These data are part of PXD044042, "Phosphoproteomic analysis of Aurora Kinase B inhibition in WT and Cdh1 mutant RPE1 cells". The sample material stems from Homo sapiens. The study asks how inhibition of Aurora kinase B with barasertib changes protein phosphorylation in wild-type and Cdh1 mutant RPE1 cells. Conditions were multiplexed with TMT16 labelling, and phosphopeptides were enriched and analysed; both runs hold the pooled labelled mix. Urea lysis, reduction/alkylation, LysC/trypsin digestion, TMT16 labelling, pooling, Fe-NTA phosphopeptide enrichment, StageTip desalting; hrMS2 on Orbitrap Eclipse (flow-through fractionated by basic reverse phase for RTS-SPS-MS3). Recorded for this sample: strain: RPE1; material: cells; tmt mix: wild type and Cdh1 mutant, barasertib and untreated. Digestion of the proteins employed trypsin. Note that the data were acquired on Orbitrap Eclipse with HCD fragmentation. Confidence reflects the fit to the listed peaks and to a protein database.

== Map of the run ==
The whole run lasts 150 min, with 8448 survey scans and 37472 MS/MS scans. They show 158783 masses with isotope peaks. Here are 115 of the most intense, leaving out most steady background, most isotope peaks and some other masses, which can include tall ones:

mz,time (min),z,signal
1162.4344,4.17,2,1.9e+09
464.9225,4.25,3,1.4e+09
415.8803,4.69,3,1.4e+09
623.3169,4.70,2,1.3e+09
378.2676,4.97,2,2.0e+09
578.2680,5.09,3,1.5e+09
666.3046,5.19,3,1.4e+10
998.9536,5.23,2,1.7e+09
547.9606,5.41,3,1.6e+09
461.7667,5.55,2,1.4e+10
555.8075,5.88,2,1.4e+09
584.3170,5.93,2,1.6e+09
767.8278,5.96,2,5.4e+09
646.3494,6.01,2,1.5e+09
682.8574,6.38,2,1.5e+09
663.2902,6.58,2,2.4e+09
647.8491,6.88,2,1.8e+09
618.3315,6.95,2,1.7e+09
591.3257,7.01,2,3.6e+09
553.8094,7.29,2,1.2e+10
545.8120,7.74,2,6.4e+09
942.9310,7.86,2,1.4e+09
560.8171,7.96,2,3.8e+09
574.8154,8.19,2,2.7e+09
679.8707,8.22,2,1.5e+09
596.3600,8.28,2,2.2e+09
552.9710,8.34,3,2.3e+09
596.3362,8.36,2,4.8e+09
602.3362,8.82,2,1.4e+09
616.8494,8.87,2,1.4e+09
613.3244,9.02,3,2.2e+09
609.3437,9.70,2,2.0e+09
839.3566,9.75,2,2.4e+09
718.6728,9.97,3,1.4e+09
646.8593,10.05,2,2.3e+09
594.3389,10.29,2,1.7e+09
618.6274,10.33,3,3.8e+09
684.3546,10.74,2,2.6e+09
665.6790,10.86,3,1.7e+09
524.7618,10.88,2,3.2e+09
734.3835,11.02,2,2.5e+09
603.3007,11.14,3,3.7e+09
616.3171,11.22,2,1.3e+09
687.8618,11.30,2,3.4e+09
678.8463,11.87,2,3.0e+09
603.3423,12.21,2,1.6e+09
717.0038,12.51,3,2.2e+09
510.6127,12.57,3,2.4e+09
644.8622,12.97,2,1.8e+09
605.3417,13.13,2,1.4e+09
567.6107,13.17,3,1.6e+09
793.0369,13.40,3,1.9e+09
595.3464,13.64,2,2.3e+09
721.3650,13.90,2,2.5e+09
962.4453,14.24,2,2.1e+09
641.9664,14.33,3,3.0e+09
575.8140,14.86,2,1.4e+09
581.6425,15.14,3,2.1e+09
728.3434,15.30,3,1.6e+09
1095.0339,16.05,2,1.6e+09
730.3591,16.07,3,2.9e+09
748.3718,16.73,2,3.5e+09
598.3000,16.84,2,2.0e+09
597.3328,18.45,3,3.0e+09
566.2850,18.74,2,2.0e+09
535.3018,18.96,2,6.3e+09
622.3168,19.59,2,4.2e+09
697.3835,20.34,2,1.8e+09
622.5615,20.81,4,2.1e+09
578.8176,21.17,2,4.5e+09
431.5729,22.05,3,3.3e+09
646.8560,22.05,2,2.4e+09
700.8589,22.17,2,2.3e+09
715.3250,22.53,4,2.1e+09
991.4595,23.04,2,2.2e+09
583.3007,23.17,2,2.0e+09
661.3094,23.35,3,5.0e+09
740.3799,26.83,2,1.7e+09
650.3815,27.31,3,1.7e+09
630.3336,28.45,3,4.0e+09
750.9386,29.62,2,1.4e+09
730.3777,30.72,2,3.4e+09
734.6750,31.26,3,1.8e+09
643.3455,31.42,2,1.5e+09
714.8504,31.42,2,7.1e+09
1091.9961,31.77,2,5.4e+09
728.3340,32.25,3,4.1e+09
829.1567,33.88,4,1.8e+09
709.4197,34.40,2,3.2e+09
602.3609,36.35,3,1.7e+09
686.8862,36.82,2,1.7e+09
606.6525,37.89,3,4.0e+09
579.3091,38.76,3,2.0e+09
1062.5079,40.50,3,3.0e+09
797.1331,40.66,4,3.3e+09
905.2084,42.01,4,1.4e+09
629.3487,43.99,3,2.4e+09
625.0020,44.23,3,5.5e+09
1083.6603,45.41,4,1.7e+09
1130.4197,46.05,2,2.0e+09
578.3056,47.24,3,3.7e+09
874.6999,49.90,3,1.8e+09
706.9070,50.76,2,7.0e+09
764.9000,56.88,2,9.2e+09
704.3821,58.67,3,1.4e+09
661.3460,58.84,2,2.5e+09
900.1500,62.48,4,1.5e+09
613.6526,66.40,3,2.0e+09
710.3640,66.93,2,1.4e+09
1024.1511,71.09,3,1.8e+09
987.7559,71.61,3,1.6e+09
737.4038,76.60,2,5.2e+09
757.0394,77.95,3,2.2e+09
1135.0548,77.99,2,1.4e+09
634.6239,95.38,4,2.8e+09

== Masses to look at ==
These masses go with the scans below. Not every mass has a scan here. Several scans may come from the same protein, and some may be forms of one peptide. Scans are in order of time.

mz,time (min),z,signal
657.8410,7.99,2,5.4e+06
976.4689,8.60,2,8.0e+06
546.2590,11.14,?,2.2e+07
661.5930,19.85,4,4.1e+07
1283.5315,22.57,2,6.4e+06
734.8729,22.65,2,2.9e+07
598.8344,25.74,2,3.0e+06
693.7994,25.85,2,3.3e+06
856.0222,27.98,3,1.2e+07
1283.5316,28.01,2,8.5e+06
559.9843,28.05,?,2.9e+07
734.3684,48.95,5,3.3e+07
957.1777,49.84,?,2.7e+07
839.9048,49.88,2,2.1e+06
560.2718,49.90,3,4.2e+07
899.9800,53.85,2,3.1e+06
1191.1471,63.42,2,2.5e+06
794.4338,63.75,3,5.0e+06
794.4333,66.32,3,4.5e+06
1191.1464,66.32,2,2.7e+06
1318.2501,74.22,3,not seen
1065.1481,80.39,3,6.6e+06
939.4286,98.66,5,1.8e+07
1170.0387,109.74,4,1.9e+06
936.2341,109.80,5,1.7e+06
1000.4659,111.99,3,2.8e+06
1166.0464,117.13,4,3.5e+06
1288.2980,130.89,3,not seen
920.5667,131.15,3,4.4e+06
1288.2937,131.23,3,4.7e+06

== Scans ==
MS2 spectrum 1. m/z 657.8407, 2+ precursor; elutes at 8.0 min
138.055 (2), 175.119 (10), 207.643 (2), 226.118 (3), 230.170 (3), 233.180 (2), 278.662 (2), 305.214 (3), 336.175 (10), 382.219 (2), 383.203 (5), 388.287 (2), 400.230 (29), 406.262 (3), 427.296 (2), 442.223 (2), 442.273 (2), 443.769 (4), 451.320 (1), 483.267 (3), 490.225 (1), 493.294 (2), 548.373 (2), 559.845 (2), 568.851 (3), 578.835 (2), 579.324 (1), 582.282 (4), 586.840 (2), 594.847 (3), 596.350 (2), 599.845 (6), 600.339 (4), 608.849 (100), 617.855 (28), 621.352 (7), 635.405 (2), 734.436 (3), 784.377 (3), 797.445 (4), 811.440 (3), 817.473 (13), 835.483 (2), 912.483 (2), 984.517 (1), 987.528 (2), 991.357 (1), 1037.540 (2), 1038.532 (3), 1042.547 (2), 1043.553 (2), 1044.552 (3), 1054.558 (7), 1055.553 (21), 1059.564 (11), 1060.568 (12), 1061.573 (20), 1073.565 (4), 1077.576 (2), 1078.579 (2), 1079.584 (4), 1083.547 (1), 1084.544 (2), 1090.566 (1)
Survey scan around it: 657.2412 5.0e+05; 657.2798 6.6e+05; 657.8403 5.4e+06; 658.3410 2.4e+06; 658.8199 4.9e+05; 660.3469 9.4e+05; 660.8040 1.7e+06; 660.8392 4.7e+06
Putative peptide: (+304.21)-TSQLT(+79.97)PQR
Confidence in the match: 0.99
Next best: none close
Fragment assignments:
175.119  y1
226.118  int PQ
305.214  intact tag
382.219  y3-H2O
383.203  y3-NH3
400.230  y3
406.262  b1
483.267  y4-H3PO4
493.294  b2
596.350  y5-H3PO4
608.849  parent-H3PO4^2
621.352  b3
734.436  b4
811.440  y7-H3PO4
817.473  b5-H3PO4

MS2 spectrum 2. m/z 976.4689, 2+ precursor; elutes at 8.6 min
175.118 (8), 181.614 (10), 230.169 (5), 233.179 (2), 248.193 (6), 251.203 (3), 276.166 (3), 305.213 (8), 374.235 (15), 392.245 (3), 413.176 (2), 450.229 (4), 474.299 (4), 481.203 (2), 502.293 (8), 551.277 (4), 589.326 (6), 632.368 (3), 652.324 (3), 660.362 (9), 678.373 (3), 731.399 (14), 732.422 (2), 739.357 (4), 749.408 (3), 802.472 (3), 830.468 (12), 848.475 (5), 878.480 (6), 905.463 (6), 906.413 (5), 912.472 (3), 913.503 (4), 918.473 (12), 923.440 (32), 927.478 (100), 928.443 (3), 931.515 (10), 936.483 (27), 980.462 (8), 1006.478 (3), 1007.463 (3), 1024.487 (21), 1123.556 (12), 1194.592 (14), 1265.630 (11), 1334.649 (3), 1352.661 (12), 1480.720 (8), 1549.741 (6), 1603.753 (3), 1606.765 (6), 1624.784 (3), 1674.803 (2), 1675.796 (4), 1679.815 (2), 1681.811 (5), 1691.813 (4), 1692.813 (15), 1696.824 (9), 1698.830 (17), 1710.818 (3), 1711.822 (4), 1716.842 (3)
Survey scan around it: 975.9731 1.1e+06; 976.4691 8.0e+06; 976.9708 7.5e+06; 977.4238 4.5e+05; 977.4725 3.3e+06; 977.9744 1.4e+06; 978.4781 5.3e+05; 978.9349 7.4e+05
Putative peptide: (+304.21)-S(+79.97)QSAAVTPSSTTSSTR
Confidence in the match: 0.98
Next best: none close
Fragment assignments:
175.118  y1
276.166  y2
305.213  intact tag
450.229  y4
502.293  b2-H3PO4
551.277  y5
589.326  b3-H3PO4
652.324  y6
660.362  b4-H3PO4
731.399  b5-H3PO4
739.357  y7
830.468  b6-H3PO4
906.413  y9-NH3
923.440  y9
927.478  parent-H3PO4^2
928.443  b6
931.515  b7-H3PO4
1006.478  y10-H2O
1007.463  y10-NH3
1024.487  y10
1123.556  y11
1194.592  y12
1265.630  y13
1334.649  y14-H2O
1352.661  y14
1480.720  y15

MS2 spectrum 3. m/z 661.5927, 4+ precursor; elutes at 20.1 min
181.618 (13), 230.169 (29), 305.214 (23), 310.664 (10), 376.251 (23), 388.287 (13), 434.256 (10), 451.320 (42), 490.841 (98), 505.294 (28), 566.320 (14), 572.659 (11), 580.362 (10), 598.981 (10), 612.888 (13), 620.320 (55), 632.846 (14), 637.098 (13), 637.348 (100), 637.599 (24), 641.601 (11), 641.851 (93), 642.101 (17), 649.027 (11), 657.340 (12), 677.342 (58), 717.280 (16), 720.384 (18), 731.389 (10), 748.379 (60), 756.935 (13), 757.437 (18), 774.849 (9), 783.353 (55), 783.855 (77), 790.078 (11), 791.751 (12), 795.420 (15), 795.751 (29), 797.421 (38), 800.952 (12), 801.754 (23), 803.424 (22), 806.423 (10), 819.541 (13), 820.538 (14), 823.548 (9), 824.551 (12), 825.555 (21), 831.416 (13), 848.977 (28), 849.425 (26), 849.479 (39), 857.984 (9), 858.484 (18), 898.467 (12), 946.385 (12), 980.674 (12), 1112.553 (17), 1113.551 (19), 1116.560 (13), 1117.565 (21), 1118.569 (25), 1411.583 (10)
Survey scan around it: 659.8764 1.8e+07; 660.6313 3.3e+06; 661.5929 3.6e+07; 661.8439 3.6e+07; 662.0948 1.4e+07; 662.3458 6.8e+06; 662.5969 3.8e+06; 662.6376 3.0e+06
Putative peptide: not identified

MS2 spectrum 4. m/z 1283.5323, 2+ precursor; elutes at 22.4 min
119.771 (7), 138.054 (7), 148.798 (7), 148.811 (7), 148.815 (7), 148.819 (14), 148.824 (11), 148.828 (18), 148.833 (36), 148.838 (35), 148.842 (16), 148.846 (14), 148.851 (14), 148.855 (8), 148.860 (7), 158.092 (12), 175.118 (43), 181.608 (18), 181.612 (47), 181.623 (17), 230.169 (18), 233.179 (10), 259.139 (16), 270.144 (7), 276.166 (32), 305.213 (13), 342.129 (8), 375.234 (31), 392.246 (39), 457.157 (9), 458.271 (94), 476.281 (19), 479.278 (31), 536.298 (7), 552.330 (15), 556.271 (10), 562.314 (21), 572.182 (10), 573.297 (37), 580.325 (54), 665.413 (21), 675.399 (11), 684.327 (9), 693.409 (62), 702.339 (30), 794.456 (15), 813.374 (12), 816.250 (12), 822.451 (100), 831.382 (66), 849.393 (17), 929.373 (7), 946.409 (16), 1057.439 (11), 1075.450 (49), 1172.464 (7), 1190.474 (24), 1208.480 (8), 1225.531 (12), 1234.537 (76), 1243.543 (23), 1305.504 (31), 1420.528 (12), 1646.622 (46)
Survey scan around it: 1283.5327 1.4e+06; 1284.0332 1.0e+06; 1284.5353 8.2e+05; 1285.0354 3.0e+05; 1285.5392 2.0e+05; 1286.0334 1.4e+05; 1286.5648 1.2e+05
Putative peptide: (+304.21)-SSTLEPEDDDEDEEDT(+79.97)VTR
Confidence in the match: 0.99
Next best: none close
Fragment assignments:
158.092  y1-NH3
175.118  y1
259.139  y2-NH3
276.166  y2
305.213  intact tag
342.129  int PED
375.234  y3
392.246  b1
457.157  int PEDD
458.271  y4-H3PO4
479.278  b2
552.330  a3
562.314  b3-H2O
572.182  int PEDDD
573.297  y5-H3PO4
580.325  b3
665.413  a4
675.399  b4-H2O
693.409  b4
702.339  y6-H3PO4
794.456  a5
822.451  b5
831.382  y7-H3PO4
946.409  y8-H3PO4
1075.450  y9-H3PO4
1190.474  y10-H3PO4
1234.537  parent-H3PO4^2
1305.504  y11-H3PO4
1420.528  y12-H3PO4
1646.622  y14-H3PO4

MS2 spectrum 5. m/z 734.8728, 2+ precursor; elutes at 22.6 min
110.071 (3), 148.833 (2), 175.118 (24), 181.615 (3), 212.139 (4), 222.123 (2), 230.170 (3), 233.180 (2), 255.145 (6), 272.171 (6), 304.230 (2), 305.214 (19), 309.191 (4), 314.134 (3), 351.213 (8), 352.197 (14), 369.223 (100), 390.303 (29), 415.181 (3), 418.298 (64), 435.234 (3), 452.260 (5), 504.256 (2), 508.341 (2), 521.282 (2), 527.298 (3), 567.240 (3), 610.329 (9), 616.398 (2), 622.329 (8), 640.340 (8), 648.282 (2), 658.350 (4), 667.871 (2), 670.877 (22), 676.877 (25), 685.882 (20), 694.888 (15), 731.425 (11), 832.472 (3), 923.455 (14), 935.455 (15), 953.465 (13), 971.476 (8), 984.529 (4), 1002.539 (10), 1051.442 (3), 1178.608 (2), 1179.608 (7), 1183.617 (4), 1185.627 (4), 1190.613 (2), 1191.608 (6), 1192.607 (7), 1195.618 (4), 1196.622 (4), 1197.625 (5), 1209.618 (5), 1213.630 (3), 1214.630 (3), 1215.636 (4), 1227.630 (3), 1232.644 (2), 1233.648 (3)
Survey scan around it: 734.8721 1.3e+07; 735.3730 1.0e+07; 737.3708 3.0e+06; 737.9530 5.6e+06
Putative peptide: (+304.21)-IPTDTST(+79.97)PPR
Confidence in the match: 0.95
Next best: none close
Fragment assignments:
175.118  y1
255.145  y2-NH3
272.171  y2
305.214  intact tag
314.134  int PTD
351.213  y3-H2O
352.197  y3-NH3
369.223  y3
390.303  a1
415.181  int PTDT
418.298  b1
452.260  y4-H3PO4
616.398  b3
640.340  y6-H3PO4
685.882  parent-H3PO4^2
731.425  b4
832.472  b5
953.465  y9-H3PO4
1002.539  b7-H3PO4
1051.442  y9

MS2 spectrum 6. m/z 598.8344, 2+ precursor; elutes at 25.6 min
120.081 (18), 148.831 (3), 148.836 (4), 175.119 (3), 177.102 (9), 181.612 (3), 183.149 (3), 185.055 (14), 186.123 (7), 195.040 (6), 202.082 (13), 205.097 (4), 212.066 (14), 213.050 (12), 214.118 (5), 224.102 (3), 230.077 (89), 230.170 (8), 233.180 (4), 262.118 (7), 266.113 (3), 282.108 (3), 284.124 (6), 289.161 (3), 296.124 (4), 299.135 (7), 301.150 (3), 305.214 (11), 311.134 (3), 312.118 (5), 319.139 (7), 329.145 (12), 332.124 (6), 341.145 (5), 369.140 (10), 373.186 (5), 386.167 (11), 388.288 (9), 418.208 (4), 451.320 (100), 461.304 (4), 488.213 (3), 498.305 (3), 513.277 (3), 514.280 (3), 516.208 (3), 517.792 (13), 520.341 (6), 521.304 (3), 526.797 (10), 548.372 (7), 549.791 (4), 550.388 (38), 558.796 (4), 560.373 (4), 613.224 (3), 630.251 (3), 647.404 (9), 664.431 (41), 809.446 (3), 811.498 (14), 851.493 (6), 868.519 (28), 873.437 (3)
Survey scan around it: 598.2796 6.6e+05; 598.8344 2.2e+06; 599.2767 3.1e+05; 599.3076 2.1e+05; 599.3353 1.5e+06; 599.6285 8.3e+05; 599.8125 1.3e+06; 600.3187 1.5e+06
Putative peptide: (+42.01)-ASQGFVNK(+304.21)
Confidence in the match: 0.15
Next best: (+42.01)-ASGQFVNK(+304.21) (prob. 0.10); something unlisted (prob. 0.75)
These differ by one swap of neighbours.
Fragment assignments for the leading candidate:
120.081  immonium F
301.150  a3
305.214  intact tag
311.134  b3-H2O
312.118  b3-NH3
329.145  b3
369.140  b4-NH3
386.167  b4
418.208  int GFVN
451.320  y1
516.208  b5-NH3
647.404  y3-NH3
664.431  y3
811.498  y4
851.493  y5-NH3
868.519  y5

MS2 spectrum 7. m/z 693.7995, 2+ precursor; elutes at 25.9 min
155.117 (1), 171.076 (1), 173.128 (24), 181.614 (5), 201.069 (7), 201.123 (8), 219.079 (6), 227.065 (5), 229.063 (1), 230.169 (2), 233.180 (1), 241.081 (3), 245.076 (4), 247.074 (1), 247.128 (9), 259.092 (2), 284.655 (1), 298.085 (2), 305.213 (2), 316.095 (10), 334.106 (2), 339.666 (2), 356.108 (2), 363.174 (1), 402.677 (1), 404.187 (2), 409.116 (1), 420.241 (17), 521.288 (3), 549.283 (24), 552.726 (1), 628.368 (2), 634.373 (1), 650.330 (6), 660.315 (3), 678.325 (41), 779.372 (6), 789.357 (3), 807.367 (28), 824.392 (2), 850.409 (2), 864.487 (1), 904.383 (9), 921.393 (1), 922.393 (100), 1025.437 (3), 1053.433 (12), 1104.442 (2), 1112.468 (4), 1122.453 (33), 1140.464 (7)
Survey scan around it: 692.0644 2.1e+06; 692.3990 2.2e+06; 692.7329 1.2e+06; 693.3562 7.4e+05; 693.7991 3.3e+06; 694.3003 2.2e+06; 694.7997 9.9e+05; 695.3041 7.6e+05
Putative peptide: (+304.21)-DEEEDMSLD
Confidence in the match: 0.99
Next best: none close
Fragment assignments:
173.128  int SL-CO
201.069  int MS-H2O
201.123  int SL
219.079  int MS
227.065  int ED-H2O
241.081  int EE-H2O
245.076  int ED
247.074  int DM
247.128  y2
259.092  int EE
305.213  intact tag
316.095  int DMS-H2O
334.106  int DMS
420.241  b1
521.288  a2
549.283  b2
650.330  a3
660.315  b3-H2O
678.325  b3
779.372  a4
789.357  b4-H2O
807.367  b4
904.383  b5-H2O
922.393  b5
1025.437  a6
1053.433  b6
1112.468  a7
1122.453  b7-H2O
1140.464  b7

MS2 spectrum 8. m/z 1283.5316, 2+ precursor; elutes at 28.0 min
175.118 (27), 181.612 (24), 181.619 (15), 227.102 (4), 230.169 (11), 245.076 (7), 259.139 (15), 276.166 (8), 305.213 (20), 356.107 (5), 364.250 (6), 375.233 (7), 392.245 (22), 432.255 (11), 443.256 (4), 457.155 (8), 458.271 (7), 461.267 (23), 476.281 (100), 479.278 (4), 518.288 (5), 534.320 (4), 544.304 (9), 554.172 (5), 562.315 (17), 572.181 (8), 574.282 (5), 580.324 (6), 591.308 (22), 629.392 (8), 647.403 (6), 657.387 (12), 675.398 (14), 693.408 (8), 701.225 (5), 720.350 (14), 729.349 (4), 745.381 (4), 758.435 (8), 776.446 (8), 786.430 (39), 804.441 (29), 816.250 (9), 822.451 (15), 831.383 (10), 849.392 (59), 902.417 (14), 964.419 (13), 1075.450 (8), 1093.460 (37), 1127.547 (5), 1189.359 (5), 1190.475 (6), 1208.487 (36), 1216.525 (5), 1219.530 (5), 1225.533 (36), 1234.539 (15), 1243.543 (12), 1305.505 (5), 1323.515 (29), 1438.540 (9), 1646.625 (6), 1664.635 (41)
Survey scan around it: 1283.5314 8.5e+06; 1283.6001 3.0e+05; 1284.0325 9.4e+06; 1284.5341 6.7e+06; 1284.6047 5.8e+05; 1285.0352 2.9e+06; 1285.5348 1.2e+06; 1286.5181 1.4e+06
The same precursor as scan 4, but 6 min later. A modification may sit on another residue here, which would move the fragments between the two sites. The peaks in common include that scan's b1, b2, y1, y2 and y3.
Putative peptide: (+304.21)-SST(+79.97)LEPEDDDEDEEDTVTR
Confidence in the match: 0.85
Next best: (+304.21)-SS(+79.97)TLEPEDDDEDEEDTVTR (prob. 0.15)
Localization is not certain.
Fragment assignments for the leading candidate:
175.118  y1
227.102  int EP
245.076  int ED
259.139  y2-NH3
276.166  y2
305.213  intact tag
364.250  a1
375.233  y3
392.245  b1
457.155  int PEDD
458.271  y4-H2O
461.267  b2-H2O
476.281  y4
479.278  b2
562.315  b3-H3PO4
572.181  int PEDDD
574.282  y5-NH3
591.308  y5
675.398  b4-H3PO4
701.225  int PEDDDE
720.350  y6
804.441  b5-H3PO4
831.383  y7-H2O
849.392  y7
902.417  b5
964.419  y8
1075.450  y9-H2O
1093.460  y9
1190.475  y10-H2O
1208.487  y10
1225.533  b8-H2O
1234.539  parent-H3PO4^2
1243.543  b8
1305.505  y11-H2O
1323.515  y11
1438.540  y12
1646.625  y14-H2O
1664.635  y14

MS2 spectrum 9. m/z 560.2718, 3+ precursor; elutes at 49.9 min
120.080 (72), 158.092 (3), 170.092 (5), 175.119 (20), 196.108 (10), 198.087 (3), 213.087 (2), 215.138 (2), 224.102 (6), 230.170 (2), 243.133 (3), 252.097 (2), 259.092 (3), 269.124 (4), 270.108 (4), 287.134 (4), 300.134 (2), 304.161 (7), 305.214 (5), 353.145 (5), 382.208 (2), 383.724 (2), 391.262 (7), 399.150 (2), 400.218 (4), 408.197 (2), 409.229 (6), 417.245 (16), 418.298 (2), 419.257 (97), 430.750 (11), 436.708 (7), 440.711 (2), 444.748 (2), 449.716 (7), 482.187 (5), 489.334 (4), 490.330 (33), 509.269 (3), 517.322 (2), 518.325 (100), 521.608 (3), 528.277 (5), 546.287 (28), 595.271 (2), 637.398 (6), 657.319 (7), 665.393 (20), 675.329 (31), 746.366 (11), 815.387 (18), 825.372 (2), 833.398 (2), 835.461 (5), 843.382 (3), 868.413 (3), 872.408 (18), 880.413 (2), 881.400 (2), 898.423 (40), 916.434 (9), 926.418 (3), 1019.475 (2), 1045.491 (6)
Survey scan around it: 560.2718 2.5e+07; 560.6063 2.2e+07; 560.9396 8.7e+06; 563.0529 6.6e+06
Putative peptide: (+304.21)-NVFTS(+79.97)AEELER
Confidence in the match: 0.95
Next best: none close
Fragment assignments:
120.080  immonium F
158.092  y1-NH3
175.119  y1
215.138  int EL-CO
243.133  int EL
259.092  int EE
287.134  y2-NH3
304.161  y2
305.214  intact tag
391.262  a1
400.218  y3-NH3
408.197  y7-H3PO4^2
417.245  y3
419.257  b1
490.330  a2
518.325  b2
528.277  y4-H2O
546.287  y4
637.398  a3
657.319  y5-H2O
665.393  b3
675.329  y5
746.366  y6
815.387  y7-H3PO4
835.461  b5-H3PO4
916.434  y8-H3PO4

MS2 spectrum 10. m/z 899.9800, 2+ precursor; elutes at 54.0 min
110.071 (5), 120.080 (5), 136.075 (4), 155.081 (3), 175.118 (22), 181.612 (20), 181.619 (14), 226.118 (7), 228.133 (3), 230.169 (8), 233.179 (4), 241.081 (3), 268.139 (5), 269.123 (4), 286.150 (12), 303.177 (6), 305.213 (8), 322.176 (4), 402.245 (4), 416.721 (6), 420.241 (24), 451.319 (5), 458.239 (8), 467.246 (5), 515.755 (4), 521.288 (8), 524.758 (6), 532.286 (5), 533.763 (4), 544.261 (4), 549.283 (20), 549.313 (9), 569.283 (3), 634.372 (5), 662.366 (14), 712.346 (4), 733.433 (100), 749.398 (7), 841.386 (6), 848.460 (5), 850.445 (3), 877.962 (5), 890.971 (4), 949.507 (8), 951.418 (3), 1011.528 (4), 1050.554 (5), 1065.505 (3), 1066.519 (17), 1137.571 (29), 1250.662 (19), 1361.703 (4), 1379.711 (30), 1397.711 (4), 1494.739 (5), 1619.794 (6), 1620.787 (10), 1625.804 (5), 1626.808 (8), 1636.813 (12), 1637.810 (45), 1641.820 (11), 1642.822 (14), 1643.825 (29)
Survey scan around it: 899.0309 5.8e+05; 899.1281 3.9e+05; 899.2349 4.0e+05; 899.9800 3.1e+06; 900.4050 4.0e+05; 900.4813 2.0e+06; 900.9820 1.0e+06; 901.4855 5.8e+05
Putative peptide: (+304.21)-DEISTTDAIFVQR
Confidence in the match: 0.99
Next best: none close
Fragment assignments:
120.080  immonium F
175.118  y1
228.133  int VQ
286.150  y2-NH3
303.177  y2
305.213  intact tag
402.245  y3
420.241  b1
521.288  a2
532.286  y4-NH3
549.283  b2
549.313  y4
634.372  a3
662.366  b3
733.433  y6
749.398  b4
848.460  y7
850.445  b5
890.971  parent-H2O^2
949.507  y8
1050.554  y9
1066.519  b7
1361.703  y12-H2O
1379.711  y12
1397.711  b10

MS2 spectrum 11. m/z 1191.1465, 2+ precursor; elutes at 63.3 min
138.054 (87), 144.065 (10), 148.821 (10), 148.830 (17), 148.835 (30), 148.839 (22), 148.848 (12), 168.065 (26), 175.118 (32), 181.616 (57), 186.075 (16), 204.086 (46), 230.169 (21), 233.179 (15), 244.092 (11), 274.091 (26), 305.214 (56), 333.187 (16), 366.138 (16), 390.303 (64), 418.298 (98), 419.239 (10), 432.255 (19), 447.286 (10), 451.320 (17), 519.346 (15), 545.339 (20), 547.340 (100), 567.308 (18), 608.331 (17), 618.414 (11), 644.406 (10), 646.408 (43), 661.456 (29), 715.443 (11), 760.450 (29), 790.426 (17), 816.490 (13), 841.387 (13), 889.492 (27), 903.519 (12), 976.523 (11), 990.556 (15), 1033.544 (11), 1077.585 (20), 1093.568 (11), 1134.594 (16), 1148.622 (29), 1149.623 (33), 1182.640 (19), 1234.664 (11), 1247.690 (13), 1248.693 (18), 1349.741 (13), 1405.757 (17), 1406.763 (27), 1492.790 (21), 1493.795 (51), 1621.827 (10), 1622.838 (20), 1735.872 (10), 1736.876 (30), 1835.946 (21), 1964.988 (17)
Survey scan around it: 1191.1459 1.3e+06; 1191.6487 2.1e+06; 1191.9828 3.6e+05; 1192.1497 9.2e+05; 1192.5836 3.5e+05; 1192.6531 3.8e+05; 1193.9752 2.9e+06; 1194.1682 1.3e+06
Putative peptide: (+304.21)-IEVNESGTVASSSTAVIVSAR
Confidence in the match: 0.99
Next best: none close
Fragment assignments:
175.118  y1
244.092  int NE
305.214  intact tag
333.187  y3
390.303  a1
418.298  b1
432.255  y4
519.346  a2
545.339  y5
547.340  b2
618.414  a3
644.406  y6
646.408  b3
715.443  y7
760.450  b4
816.490  y8
889.492  b5
903.519  y9
976.523  b6
990.556  y10
1033.544  b7
1077.585  y11
1134.594  b8
1148.622  y12
1149.623  y12+i
1247.690  y13
1248.693  y13+i
1405.757  y15
1406.763  y15+i
1492.790  y16
1621.827  y17
1735.872  y18

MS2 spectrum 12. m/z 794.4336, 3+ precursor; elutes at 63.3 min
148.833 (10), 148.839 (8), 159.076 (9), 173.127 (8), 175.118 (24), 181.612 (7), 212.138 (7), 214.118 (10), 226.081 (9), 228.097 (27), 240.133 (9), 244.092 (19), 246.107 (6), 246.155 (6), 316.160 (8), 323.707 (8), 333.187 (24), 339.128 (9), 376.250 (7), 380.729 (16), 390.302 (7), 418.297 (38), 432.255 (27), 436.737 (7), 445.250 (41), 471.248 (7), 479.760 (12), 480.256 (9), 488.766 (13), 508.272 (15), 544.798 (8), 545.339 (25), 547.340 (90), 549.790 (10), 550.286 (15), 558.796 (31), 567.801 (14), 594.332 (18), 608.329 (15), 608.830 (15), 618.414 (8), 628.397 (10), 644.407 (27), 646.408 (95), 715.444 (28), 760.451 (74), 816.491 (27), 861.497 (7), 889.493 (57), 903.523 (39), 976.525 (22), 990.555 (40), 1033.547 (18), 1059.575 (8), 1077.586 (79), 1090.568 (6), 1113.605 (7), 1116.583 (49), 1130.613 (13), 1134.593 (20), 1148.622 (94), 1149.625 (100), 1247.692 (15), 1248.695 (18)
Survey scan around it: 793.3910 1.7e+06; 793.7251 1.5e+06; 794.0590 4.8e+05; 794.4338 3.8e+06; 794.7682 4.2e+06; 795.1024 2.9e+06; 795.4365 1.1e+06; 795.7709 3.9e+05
Same neutral mass as scan 11, in a different charge state and at about the same time. Shared peaks include scan 11's y6, y7, y8, y9, y10, y11, y12 and y13.
Putative peptide: (+304.21)-IEVNESGTVASSSTAVIVSAR
Confidence in the match: 0.99
Next best: none close
Fragment assignments:
159.076  int GT
175.118  y1
214.118  int VN
226.081  int NE-H2O
228.097  int SGT-H2O
244.092  int NE
246.107  int SGT
246.155  y2
316.160  y3-NH3
333.187  y3
390.302  a1
418.297  b1
432.255  y4
545.339  y5
547.340  b2
618.414  a3
628.397  b3-H2O
644.407  y6
646.408  b3
715.444  y7
760.451  b4
816.491  y8
861.497  a5
889.493  b5
903.523  y9
976.525  b6
990.555  y10
1033.547  b7
1059.575  y11-H2O
1077.586  y11
1116.583  b8-H2O
1130.613  y12-H2O
1134.593  b8
1148.622  y12
1149.625  y12+i
1247.692  y13
1248.695  y13+i

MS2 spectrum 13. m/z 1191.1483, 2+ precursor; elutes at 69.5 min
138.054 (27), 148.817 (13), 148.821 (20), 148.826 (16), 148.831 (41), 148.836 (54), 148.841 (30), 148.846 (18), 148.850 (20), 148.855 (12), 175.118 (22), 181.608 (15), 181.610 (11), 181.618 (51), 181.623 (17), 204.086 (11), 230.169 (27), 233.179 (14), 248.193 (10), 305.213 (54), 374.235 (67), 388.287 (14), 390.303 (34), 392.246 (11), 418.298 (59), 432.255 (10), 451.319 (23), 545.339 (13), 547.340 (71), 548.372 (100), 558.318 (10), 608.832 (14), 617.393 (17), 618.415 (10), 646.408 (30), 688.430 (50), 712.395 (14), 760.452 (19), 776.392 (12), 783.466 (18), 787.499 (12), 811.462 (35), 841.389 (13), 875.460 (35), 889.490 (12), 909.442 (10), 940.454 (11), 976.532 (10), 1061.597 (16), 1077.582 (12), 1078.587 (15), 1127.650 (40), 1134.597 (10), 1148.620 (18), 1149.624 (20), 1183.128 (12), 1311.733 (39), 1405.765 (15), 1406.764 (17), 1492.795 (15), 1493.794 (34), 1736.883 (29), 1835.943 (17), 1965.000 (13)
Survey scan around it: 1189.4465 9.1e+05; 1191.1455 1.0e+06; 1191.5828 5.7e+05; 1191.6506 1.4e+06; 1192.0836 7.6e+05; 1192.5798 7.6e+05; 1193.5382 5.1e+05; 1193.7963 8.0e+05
The same neutral mass as scan 12, at another charge, but 6 min later. Shared peaks include scan 12's b5, b6, b8, y1, y4, y5, y11 and y12.
Putative peptide: (+304.21)-IEVNESGTVASSSTAVIVSAR
Confidence in the match: 0.99
Next best: none close
Fragment assignments:
175.118  y1
305.213  intact tag
390.303  a1
418.298  b1
432.255  y4
545.339  y5
547.340  b2
618.415  a3
646.408  b3
760.452  b4
889.490  b5
976.532  b6
1077.582  y11
1078.587  y11+i
1134.597  b8
1148.620  y12
1149.624  y12+i
1405.765  y15
1406.764  y15+i
1492.795  y16

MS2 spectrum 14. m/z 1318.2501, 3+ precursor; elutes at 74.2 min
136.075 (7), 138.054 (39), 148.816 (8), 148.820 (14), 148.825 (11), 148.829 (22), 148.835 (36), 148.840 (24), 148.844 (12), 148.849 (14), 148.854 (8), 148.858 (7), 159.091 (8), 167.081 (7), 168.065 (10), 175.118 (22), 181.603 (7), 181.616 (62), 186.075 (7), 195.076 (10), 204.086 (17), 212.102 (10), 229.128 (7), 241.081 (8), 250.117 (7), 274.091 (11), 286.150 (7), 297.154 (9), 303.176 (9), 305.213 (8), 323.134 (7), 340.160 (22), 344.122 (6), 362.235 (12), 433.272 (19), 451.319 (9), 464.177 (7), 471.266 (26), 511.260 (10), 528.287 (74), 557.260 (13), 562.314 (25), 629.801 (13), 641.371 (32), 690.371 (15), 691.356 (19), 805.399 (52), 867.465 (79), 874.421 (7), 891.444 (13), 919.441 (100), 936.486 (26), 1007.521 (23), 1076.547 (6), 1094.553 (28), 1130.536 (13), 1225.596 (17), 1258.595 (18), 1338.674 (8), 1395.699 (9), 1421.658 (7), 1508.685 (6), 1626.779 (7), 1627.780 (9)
Putative peptide: (+304.21)-GAEQDNPNQYSWGENYAGSSGLMSAS(+79.97)PELGPAQR
Confidence in the match: 0.99
Next best: none close
Fragment assignments:
136.075  immonium Y
159.091  immonium W
175.118  y1
212.102  int NP
286.150  y2-NH3
297.154  int PAQ
303.176  y2
305.213  intact tag
340.160  int PNQ
362.235  b1
433.272  b2
464.177  int GENY
471.266  y4
511.260  y5-NH3
528.287  y5
562.314  b3
641.371  y6
690.371  b4
805.399  b5
867.465  y8
891.444  a6
919.441  b6
936.486  y9-H3PO4
1007.521  y10-H3PO4
1094.553  y11-H3PO4
1130.536  b8
1225.596  y12-H3PO4
1258.595  b9
1338.674  y13-H3PO4
1395.699  y14-H3PO4
1421.658  b10
1508.685  b11
1626.779  y17-H3PO4
1627.780  y17-H3PO4+i

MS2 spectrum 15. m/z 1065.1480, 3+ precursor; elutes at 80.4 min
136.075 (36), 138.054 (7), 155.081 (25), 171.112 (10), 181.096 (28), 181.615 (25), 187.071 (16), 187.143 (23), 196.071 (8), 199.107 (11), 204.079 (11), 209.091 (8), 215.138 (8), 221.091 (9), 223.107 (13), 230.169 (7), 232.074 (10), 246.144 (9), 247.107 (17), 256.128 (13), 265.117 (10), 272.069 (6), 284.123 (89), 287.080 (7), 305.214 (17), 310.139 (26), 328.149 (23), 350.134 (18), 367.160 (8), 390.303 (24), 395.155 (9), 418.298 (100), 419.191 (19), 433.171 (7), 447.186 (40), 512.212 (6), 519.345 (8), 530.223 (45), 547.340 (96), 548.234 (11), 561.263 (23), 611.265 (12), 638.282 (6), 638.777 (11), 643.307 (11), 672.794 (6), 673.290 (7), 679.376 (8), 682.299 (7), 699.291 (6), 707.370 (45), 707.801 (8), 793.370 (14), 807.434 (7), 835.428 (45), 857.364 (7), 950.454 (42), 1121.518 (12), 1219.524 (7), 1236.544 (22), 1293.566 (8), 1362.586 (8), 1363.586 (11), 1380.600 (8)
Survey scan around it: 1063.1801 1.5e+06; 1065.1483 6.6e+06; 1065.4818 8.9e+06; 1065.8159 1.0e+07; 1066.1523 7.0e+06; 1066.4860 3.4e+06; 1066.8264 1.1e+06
Putative peptide: no reliable match

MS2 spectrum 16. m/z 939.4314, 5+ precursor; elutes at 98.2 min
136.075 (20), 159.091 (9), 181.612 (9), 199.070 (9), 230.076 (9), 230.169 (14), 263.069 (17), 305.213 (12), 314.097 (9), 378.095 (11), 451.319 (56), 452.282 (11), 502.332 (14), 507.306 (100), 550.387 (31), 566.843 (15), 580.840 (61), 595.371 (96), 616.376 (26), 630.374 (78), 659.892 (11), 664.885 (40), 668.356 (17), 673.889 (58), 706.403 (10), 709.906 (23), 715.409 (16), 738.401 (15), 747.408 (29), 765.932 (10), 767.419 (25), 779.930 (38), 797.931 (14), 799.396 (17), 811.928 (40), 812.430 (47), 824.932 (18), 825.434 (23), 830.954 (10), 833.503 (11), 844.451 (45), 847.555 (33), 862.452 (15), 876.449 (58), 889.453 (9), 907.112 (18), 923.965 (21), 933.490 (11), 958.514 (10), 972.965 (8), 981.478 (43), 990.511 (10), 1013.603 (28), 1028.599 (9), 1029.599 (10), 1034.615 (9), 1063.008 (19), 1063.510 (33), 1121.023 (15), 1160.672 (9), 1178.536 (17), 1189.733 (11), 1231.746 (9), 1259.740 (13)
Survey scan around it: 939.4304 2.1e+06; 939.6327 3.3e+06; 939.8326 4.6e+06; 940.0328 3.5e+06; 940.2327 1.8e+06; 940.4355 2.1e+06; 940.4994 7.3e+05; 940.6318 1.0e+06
Putative peptide: (+304.21)-NRPLLDFVSM(+15.99)EELNDM(+15.99)DDYDS(+79.97)EDDNDWRPTVVK(+304.21)
Confidence in the match: 0.95
Next best: none close
Fragment assignments:
136.075  immonium Y
159.091  immonium W
230.076  int ND
263.069  int DM(+15.99)
305.213  intact tag
378.095  int DM(+15.99)D
451.319  y1
502.332  y6^2
507.306  b6^2
550.387  y2
580.840  b7^2
595.371  y7^2
630.374  b8^2
664.885  b9-H2O^2
673.889  b9^2
709.906  y9^2
738.401  b10-H2O^2
747.408  b10^2
767.419  y10^2
811.928  b11^2
812.430  b11^2+i
824.932  y11^2
825.434  y11^2+i
847.555  y5
876.449  b12^2
889.453  y12^2
923.965  y13-H3PO4^2
981.478  y14-H3PO4^2
1013.603  b6
1063.008  y15-H3PO4^2
1063.510  y15-H3PO4^2+i
1160.672  b7
1189.733  y7
1231.746  a8
1259.740  b8

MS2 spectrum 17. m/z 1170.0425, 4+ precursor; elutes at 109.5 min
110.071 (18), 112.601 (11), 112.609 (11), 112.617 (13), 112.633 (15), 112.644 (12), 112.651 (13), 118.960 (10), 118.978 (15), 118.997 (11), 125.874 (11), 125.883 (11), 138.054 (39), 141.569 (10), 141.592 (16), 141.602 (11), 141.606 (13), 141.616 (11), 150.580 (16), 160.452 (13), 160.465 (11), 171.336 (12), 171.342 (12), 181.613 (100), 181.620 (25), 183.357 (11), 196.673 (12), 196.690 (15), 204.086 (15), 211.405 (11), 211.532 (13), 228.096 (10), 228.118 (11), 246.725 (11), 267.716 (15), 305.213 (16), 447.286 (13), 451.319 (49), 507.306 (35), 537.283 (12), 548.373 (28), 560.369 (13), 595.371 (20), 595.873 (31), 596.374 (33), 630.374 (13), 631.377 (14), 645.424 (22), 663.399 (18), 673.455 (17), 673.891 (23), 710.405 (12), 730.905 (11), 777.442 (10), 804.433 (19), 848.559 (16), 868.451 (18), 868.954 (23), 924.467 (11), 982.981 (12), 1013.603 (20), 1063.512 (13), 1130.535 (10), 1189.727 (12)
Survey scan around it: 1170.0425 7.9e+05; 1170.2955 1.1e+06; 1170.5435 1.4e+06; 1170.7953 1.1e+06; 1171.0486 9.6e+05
Putative peptide: (+304.21)-NRPLLDFVSMEELNDM(+15.99)DDYDS(+79.97)EDDNDWRPTVVK(+304.21)
Confidence in the match: 0.30
Next best: (+304.21)-NRPLLDFVSMEELNDM(+15.99)DDY(+79.97)DSEDDNDWRPTVVK(+304.21) (prob. 0.25); something unlisted (prob. 0.45)
Localization is not certain.
Fragment assignments for the leading candidate:
305.213  intact tag
451.319  y1
507.306  b6^2
595.371  y7^2
630.374  b8^2
673.891  b9^2
868.451  b12^2
868.954  b12^2+i
1013.603  b6
1189.727  y7

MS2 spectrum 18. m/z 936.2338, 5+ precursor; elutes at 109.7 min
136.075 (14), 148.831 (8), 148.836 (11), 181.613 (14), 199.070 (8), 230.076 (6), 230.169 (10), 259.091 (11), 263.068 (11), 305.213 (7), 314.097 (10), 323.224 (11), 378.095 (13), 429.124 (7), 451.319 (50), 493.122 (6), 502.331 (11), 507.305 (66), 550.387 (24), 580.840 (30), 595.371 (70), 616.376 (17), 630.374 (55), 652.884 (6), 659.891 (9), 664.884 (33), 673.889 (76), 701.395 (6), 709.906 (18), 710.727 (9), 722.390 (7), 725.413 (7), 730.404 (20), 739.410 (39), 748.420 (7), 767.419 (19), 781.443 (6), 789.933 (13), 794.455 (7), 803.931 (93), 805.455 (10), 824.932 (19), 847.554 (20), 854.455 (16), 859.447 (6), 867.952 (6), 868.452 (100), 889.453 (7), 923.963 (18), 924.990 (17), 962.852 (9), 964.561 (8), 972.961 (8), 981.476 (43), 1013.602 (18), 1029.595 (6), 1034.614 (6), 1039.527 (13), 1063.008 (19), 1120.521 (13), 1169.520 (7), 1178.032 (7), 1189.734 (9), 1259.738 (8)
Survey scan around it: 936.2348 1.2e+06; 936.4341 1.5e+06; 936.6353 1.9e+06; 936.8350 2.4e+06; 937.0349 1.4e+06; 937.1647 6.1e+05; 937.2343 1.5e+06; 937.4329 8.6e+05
Relative to scan 16, this peptide measures about 15.99 Da lighter. The peaks in common include scan 16's y5, y6^2, y7, y7^2, y9^2, y10^2, y11^2 and y12^2. Moved by the same mass, divided by the ion's charge: that scan's b10^2 to 739.410, b11^2 to 803.931, b12^2 to 868.452.
Putative peptide: (+304.21)-NRPLLDFVSMEELNDM(+15.99)DDYDS(+79.97)EDDNDWRPTVVK(+304.21)
Confidence in the match: 0.98
Next best: none close
Fragment assignments:
136.075  immonium Y
230.076  int ND
259.091  int EE
263.068  int DM(+15.99)
305.213  intact tag
378.095  int DM(+15.99)D
451.319  y1
493.122  int DM(+15.99)DD
502.331  y6^2
507.305  b6^2
550.387  y2
580.840  b7^2
595.371  y7^2
630.374  b8^2
652.884  y8^2
664.884  b9-H2O^2
673.889  b9^2
701.395  y9-NH3^2
709.906  y9^2
730.404  b10-H2O^2
739.410  b10^2
767.419  y10^2
803.931  b11^2
824.932  y11^2
847.554  y5
859.447  b12-H2O^2
868.452  b12^2
889.453  y12^2
923.963  y13-H3PO4^2
924.990  b13^2
972.961  y13^2
981.476  y14-H3PO4^2
1013.602  b6
1039.527  b15^2
1063.008  y15-H3PO4^2
1120.521  y16-H3PO4^2
1169.520  y16^2
1178.032  y17-H3PO4^2
1189.734  y7
1259.738  b8

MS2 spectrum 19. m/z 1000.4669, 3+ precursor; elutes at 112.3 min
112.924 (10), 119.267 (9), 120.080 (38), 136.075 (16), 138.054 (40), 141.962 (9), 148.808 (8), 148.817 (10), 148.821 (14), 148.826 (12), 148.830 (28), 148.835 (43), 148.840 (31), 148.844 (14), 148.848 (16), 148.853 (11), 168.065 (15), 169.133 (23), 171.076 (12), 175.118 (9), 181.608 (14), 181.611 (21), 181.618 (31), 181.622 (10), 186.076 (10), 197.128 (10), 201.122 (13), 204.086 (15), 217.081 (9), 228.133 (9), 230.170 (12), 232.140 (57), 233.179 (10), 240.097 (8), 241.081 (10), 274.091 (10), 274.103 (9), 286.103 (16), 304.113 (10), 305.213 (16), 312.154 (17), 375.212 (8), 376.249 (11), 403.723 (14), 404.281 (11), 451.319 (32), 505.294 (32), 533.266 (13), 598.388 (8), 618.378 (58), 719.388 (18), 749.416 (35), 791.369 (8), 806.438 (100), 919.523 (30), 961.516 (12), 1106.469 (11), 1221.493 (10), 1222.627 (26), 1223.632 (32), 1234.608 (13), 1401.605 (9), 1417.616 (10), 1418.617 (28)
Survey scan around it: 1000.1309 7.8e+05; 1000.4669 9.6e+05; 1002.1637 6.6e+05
Putative peptide: (+304.21)-AELMGISTDIFPVDNS(+79.97)DTSSSVDGR isolated at M+2
Confidence in the match: 0.35
Next best: (+304.21)-AELMGISTDIFPVDNSDTS(+79.97)SSVDGR isolated at M+2 (prob. 0.25); (+304.21)-AELMGISTDIFPVDNSDT(+79.97)SSSVDGR isolated at M+2 (prob. 0.20); (+304.21)-AELMGISTDIFPVDNSDTSS(+79.97)SVDGR isolated at M+2 (prob. 0.15)
Localization is not certain.
Fragment assignments for the leading candidate:
120.080  immonium F
175.118  y1
232.140  y2
286.103  int STD-H2O
304.113  int STD
305.213  intact tag
312.154  int PVD
376.249  b1
505.294  b2
533.266  y5
618.378  b3
749.416  b4
806.438  b5
919.523  b6
1106.469  y11-H3PO4
1221.493  y12-H3PO4
1222.627  b9
1223.632  b9+i
1417.616  y14-H3PO4
1418.617  y14-H3PO4+i

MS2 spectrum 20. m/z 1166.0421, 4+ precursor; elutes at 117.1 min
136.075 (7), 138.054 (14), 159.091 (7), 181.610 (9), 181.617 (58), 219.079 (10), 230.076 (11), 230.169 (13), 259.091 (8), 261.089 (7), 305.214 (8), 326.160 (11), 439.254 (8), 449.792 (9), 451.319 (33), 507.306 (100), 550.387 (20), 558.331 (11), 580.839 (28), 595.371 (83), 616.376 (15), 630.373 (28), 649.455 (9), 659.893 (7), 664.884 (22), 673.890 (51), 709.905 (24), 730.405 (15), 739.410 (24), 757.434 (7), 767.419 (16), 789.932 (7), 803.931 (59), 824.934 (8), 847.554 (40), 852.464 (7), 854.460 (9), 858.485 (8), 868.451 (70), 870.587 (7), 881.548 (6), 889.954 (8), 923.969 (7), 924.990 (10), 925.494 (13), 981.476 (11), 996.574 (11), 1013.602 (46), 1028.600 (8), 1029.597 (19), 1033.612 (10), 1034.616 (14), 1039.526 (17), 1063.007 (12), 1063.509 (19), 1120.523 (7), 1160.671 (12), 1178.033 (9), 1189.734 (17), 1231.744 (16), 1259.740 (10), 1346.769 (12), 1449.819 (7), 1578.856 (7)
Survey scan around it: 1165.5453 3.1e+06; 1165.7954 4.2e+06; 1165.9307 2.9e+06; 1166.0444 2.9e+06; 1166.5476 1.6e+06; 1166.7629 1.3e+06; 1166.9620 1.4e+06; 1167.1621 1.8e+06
Against scan 18, this peptide measures about 15.99 Da lighter. Recurring here: scan 18's y1, y2, y5, y7, y7^2, y9^2, y10^2 and y11^2.
Putative peptide: (+304.21)-NRPLLDFVSMEELNDMDDYDS(+79.97)EDDNDWRPTVVK(+304.21)
Confidence in the match: 0.98
Next best: none close
Fragment assignments:
136.075  immonium Y
159.091  immonium W
219.079  int SM
230.076  int ND
259.091  int EE
261.089  int ME
305.214  intact tag
439.254  int PLLD
449.792  b5^2
451.319  y1
507.306  b6^2
550.387  y2
558.331  b2-NH3
580.839  b7^2
595.371  y7^2
630.373  b8^2
649.455  y3
664.884  b9-H2O^2
673.890  b9^2
709.905  y9^2
730.405  b10-H2O^2
739.410  b10^2
767.419  y10^2
803.931  b11^2
824.934  y11^2
847.554  y5
868.451  b12^2
881.548  b5-NH3
923.969  y13-H3PO4^2
924.990  b13^2
925.494  b13^2+i
981.476  y14-H3PO4^2
996.574  b6-NH3
1013.602  b6
1039.526  b15^2
1063.007  y15-H3PO4^2
1063.509  y15-H3PO4^2+i
1120.523  y16-H3PO4^2
1160.671  b7
1178.033  y17-H3PO4^2
1189.734  y7
1231.744  a8
1259.740  b8
1346.769  b9

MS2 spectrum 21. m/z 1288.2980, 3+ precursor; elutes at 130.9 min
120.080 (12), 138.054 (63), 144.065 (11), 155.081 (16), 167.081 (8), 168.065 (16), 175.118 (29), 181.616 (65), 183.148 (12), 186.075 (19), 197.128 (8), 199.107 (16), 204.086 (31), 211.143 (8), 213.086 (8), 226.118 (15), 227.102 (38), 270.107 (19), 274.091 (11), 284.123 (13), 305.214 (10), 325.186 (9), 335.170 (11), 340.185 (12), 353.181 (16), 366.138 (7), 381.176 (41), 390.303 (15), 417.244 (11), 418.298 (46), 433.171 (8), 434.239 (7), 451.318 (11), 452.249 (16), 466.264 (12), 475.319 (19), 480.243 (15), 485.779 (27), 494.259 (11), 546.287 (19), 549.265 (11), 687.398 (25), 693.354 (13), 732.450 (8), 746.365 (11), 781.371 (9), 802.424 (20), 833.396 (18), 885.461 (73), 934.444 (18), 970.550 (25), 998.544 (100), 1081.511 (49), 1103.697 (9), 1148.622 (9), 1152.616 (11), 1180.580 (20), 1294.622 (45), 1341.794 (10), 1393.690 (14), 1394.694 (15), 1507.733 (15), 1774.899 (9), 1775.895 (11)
Against scan 9, this peptide measures about 2184.08 Da heavier. Shared peaks include that scan's y1, y3, y4 and y6.
Putative peptide: (+304.21)-LGPDDT(+79.97)LPGPELSAEPDGPLNVNVFTSAEELER
Confidence in the match: 0.98
Next best: none close
Fragment assignments:
120.080  immonium F
155.081  int GP
175.118  y1
183.148  int LP-CO
199.107  int PE-CO
211.143  int LP
213.086  int PD
227.102  int PE
270.107  int GPD
284.123  int GPE
305.214  intact tag
325.186  int PLN
340.185  int PEL
381.176  int PGPE
390.303  a1
417.244  y3
418.298  b1
475.319  b2
480.243  int PDGPL
494.259  int PGPEL
546.287  y4
687.398  b4
746.365  y6
802.424  b5
833.396  y7
885.461  b6-H3PO4
934.444  y8
998.544  b7-H3PO4
1081.511  y9
1152.616  b9-H3PO4
1180.580  y10
1294.622  y11
1393.690  y12
1394.694  y12+i
1507.733  y13
1774.899  y16
1775.895  y16+i

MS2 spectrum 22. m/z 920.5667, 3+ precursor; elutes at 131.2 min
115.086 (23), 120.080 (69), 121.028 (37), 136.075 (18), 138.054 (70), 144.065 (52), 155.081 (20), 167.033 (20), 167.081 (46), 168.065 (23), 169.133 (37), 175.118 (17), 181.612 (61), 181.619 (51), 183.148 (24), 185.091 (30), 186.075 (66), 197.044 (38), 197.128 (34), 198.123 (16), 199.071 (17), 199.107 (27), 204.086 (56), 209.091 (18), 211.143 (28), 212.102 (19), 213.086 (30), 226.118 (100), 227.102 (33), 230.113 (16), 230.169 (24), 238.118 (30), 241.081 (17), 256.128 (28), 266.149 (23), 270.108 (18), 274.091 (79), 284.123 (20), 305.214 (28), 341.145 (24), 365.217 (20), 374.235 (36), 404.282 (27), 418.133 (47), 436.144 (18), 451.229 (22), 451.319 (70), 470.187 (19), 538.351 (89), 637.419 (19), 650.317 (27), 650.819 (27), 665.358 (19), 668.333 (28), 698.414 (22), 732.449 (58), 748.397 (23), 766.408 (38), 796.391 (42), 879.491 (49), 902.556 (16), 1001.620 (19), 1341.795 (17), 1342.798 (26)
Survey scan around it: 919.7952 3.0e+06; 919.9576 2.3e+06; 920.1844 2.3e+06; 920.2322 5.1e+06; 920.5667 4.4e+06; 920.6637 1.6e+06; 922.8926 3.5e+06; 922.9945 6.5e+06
Putative peptide: unidentified

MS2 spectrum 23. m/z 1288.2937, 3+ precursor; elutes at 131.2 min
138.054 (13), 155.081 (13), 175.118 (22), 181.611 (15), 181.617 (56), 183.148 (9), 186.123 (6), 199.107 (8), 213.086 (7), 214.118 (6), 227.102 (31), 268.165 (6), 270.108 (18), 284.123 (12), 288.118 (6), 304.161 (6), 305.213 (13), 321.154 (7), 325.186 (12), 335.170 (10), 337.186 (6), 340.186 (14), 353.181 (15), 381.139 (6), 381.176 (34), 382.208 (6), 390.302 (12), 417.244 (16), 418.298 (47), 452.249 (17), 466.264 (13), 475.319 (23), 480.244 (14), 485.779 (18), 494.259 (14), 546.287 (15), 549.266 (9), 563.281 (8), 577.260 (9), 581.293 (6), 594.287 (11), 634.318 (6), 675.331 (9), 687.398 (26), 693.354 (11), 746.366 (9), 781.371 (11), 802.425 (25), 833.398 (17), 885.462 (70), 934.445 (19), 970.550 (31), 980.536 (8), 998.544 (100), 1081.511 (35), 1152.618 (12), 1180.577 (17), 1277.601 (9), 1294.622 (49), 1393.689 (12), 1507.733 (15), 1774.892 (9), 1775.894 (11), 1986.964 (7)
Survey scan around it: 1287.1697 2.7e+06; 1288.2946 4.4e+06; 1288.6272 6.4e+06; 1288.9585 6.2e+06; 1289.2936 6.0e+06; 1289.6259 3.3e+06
Same precursor as scan 21 and at about the same time. The peaks in common include that scan's y7, y8, y9, y10, y11, y12, y13 and y16.
Putative peptide: (+304.21)-LGPDDT(+79.97)LPGPELSAEPDGPLNVNVFTSAEELER
Confidence in the match: 0.98
Next best: none close
Fragment assignments:
155.081  int GP
175.118  y1
186.123  int NV-CO
199.107  int PE-CO
213.086  int PD
214.118  int NV
227.102  int PE
268.165  int LPG
270.108  int GPD
284.123  int GPE
288.118  int SAE
304.161  y2
305.213  intact tag
325.186  int PLN
340.186  int PEL
381.176  int PGPE
382.208  int GPLN
390.302  a1
417.244  y3
418.298  b1
475.319  b2
480.244  int PDGPL
494.259  int PGPEL
546.287  y4
581.293  int PGPELS
594.287  int PDGPLN
675.331  y5
687.398  b4
746.366  y6
802.425  b5
833.398  y7
885.462  b6-H3PO4
934.445  y8
998.544  b7-H3PO4
1081.511  y9
1152.618  b9-H3PO4
1180.577  y10
1277.601  y11-NH3
1294.622  y11
1393.689  y12
1507.733  y13
1774.892  y16
1775.894  y16+i
1986.964  y18

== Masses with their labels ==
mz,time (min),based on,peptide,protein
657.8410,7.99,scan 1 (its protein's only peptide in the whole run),(+304.21)-TSQLT(+79.97)PQR,IFT46 (rests on one peptide)
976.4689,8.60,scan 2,(+304.21)-S(+79.97)QSAAVTPSSTTSSTR,ADRM1
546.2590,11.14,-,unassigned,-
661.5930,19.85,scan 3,unassigned,-
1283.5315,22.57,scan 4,(+304.21)-SSTLEPEDDDEDEEDT(+79.97)VTR,EVA1B
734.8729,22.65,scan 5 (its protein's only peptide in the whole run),(+304.21)-IPTDTST(+79.97)PPR,CLOCK (rests on one peptide)
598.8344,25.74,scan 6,(+42.01)-ASQGFVNK(+304.21) (only a guess),-
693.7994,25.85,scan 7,(+304.21)-DEEEDMSLD,ADRM1
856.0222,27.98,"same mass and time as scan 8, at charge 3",(+304.21)-SST(+79.97)LEPEDDDEDEEDTVTR (site uncertain),EVA1B
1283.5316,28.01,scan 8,(+304.21)-SST(+79.97)LEPEDDDEDEEDTVTR (site uncertain),EVA1B
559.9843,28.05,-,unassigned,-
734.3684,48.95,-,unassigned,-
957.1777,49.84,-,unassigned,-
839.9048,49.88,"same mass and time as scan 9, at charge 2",(+304.21)-NVFTS(+79.97)AEELER,EVA1B (or a close relative)
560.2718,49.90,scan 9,(+304.21)-NVFTS(+79.97)AEELER,EVA1B (or a close relative)
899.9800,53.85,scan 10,(+304.21)-DEISTTDAIFVQR,SERPINE1
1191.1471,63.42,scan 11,(+304.21)-IEVNESGTVASSSTAVIVSAR,SERPINE1
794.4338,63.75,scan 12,(+304.21)-IEVNESGTVASSSTAVIVSAR,SERPINE1
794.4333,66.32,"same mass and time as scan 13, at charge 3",(+304.21)-IEVNESGTVASSSTAVIVSAR,SERPINE1
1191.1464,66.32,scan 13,(+304.21)-IEVNESGTVASSSTAVIVSAR,SERPINE1
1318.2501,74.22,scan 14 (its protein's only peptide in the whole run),(+304.21)-GAEQDNPNQYSWGENYAGSSGLMSAS(+79.97)PELGPAQR,PANK4 (rests on one peptide)
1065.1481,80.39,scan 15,unassigned,-
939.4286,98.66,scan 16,(+304.21)-NRPLLDFVSM(+15.99)EELNDM(+15.99)DDYDS(+79.97)EDDNDWRPTVVK(+304.21),PHF14
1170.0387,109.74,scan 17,(+304.21)-NRPLLDFVSMEELNDM(+15.99)DDYDS(+79.97)EDDNDWRPTVVK(+304.21) (only a guess),"PHF14, if the peptide is right"
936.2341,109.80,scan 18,(+304.21)-NRPLLDFVSMEELNDM(+15.99)DDYDS(+79.97)EDDNDWRPTVVK(+304.21),PHF14
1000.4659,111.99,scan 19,(+304.21)-AELMGISTDIFPVDNS(+79.97)DTSSSVDGR isolated at M+2 (site uncertain),PHF14
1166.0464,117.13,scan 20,(+304.21)-NRPLLDFVSMEELNDMDDYDS(+79.97)EDDNDWRPTVVK(+304.21),PHF14
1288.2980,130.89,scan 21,(+304.21)-LGPDDT(+79.97)LPGPELSAEPDGPLNVNVFTSAEELER,EVA1B
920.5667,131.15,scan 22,unassigned,-
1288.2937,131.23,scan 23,(+304.21)-LGPDDT(+79.97)LPGPELSAEPDGPLNVNVFTSAEELER,EVA1B

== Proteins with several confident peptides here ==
- Scans 2 and 7: 2 peptides of Proteasomal ubiquitin receptor ADRM1 (ADRM1, Q16186). These scans cover residues 211-226 and 399-407 of its 407 residues.
- Scans 4, 8, 9, 21 and 23: 3 peptides of Protein eva-1 homolog B (EVA1B, Q9NVM1). These scans cover residues 70-121 of its 165 residues. 1 of the peptides could also come from a close relative.
- Scans 10, 11, 12 and 13: 2 peptides of Plasminogen activator inhibitor 1 (SERPINE1, P05121). These scans cover residues 112-124 and 349-369 of its 402 residues.
- Scans 16, 18, 19 and 20: 2 peptides of PHD finger protein 14 (PHF14, O94880). These scans cover residues 188-220 and 583-607 of its 948 residues. Scan 17 may belong here too.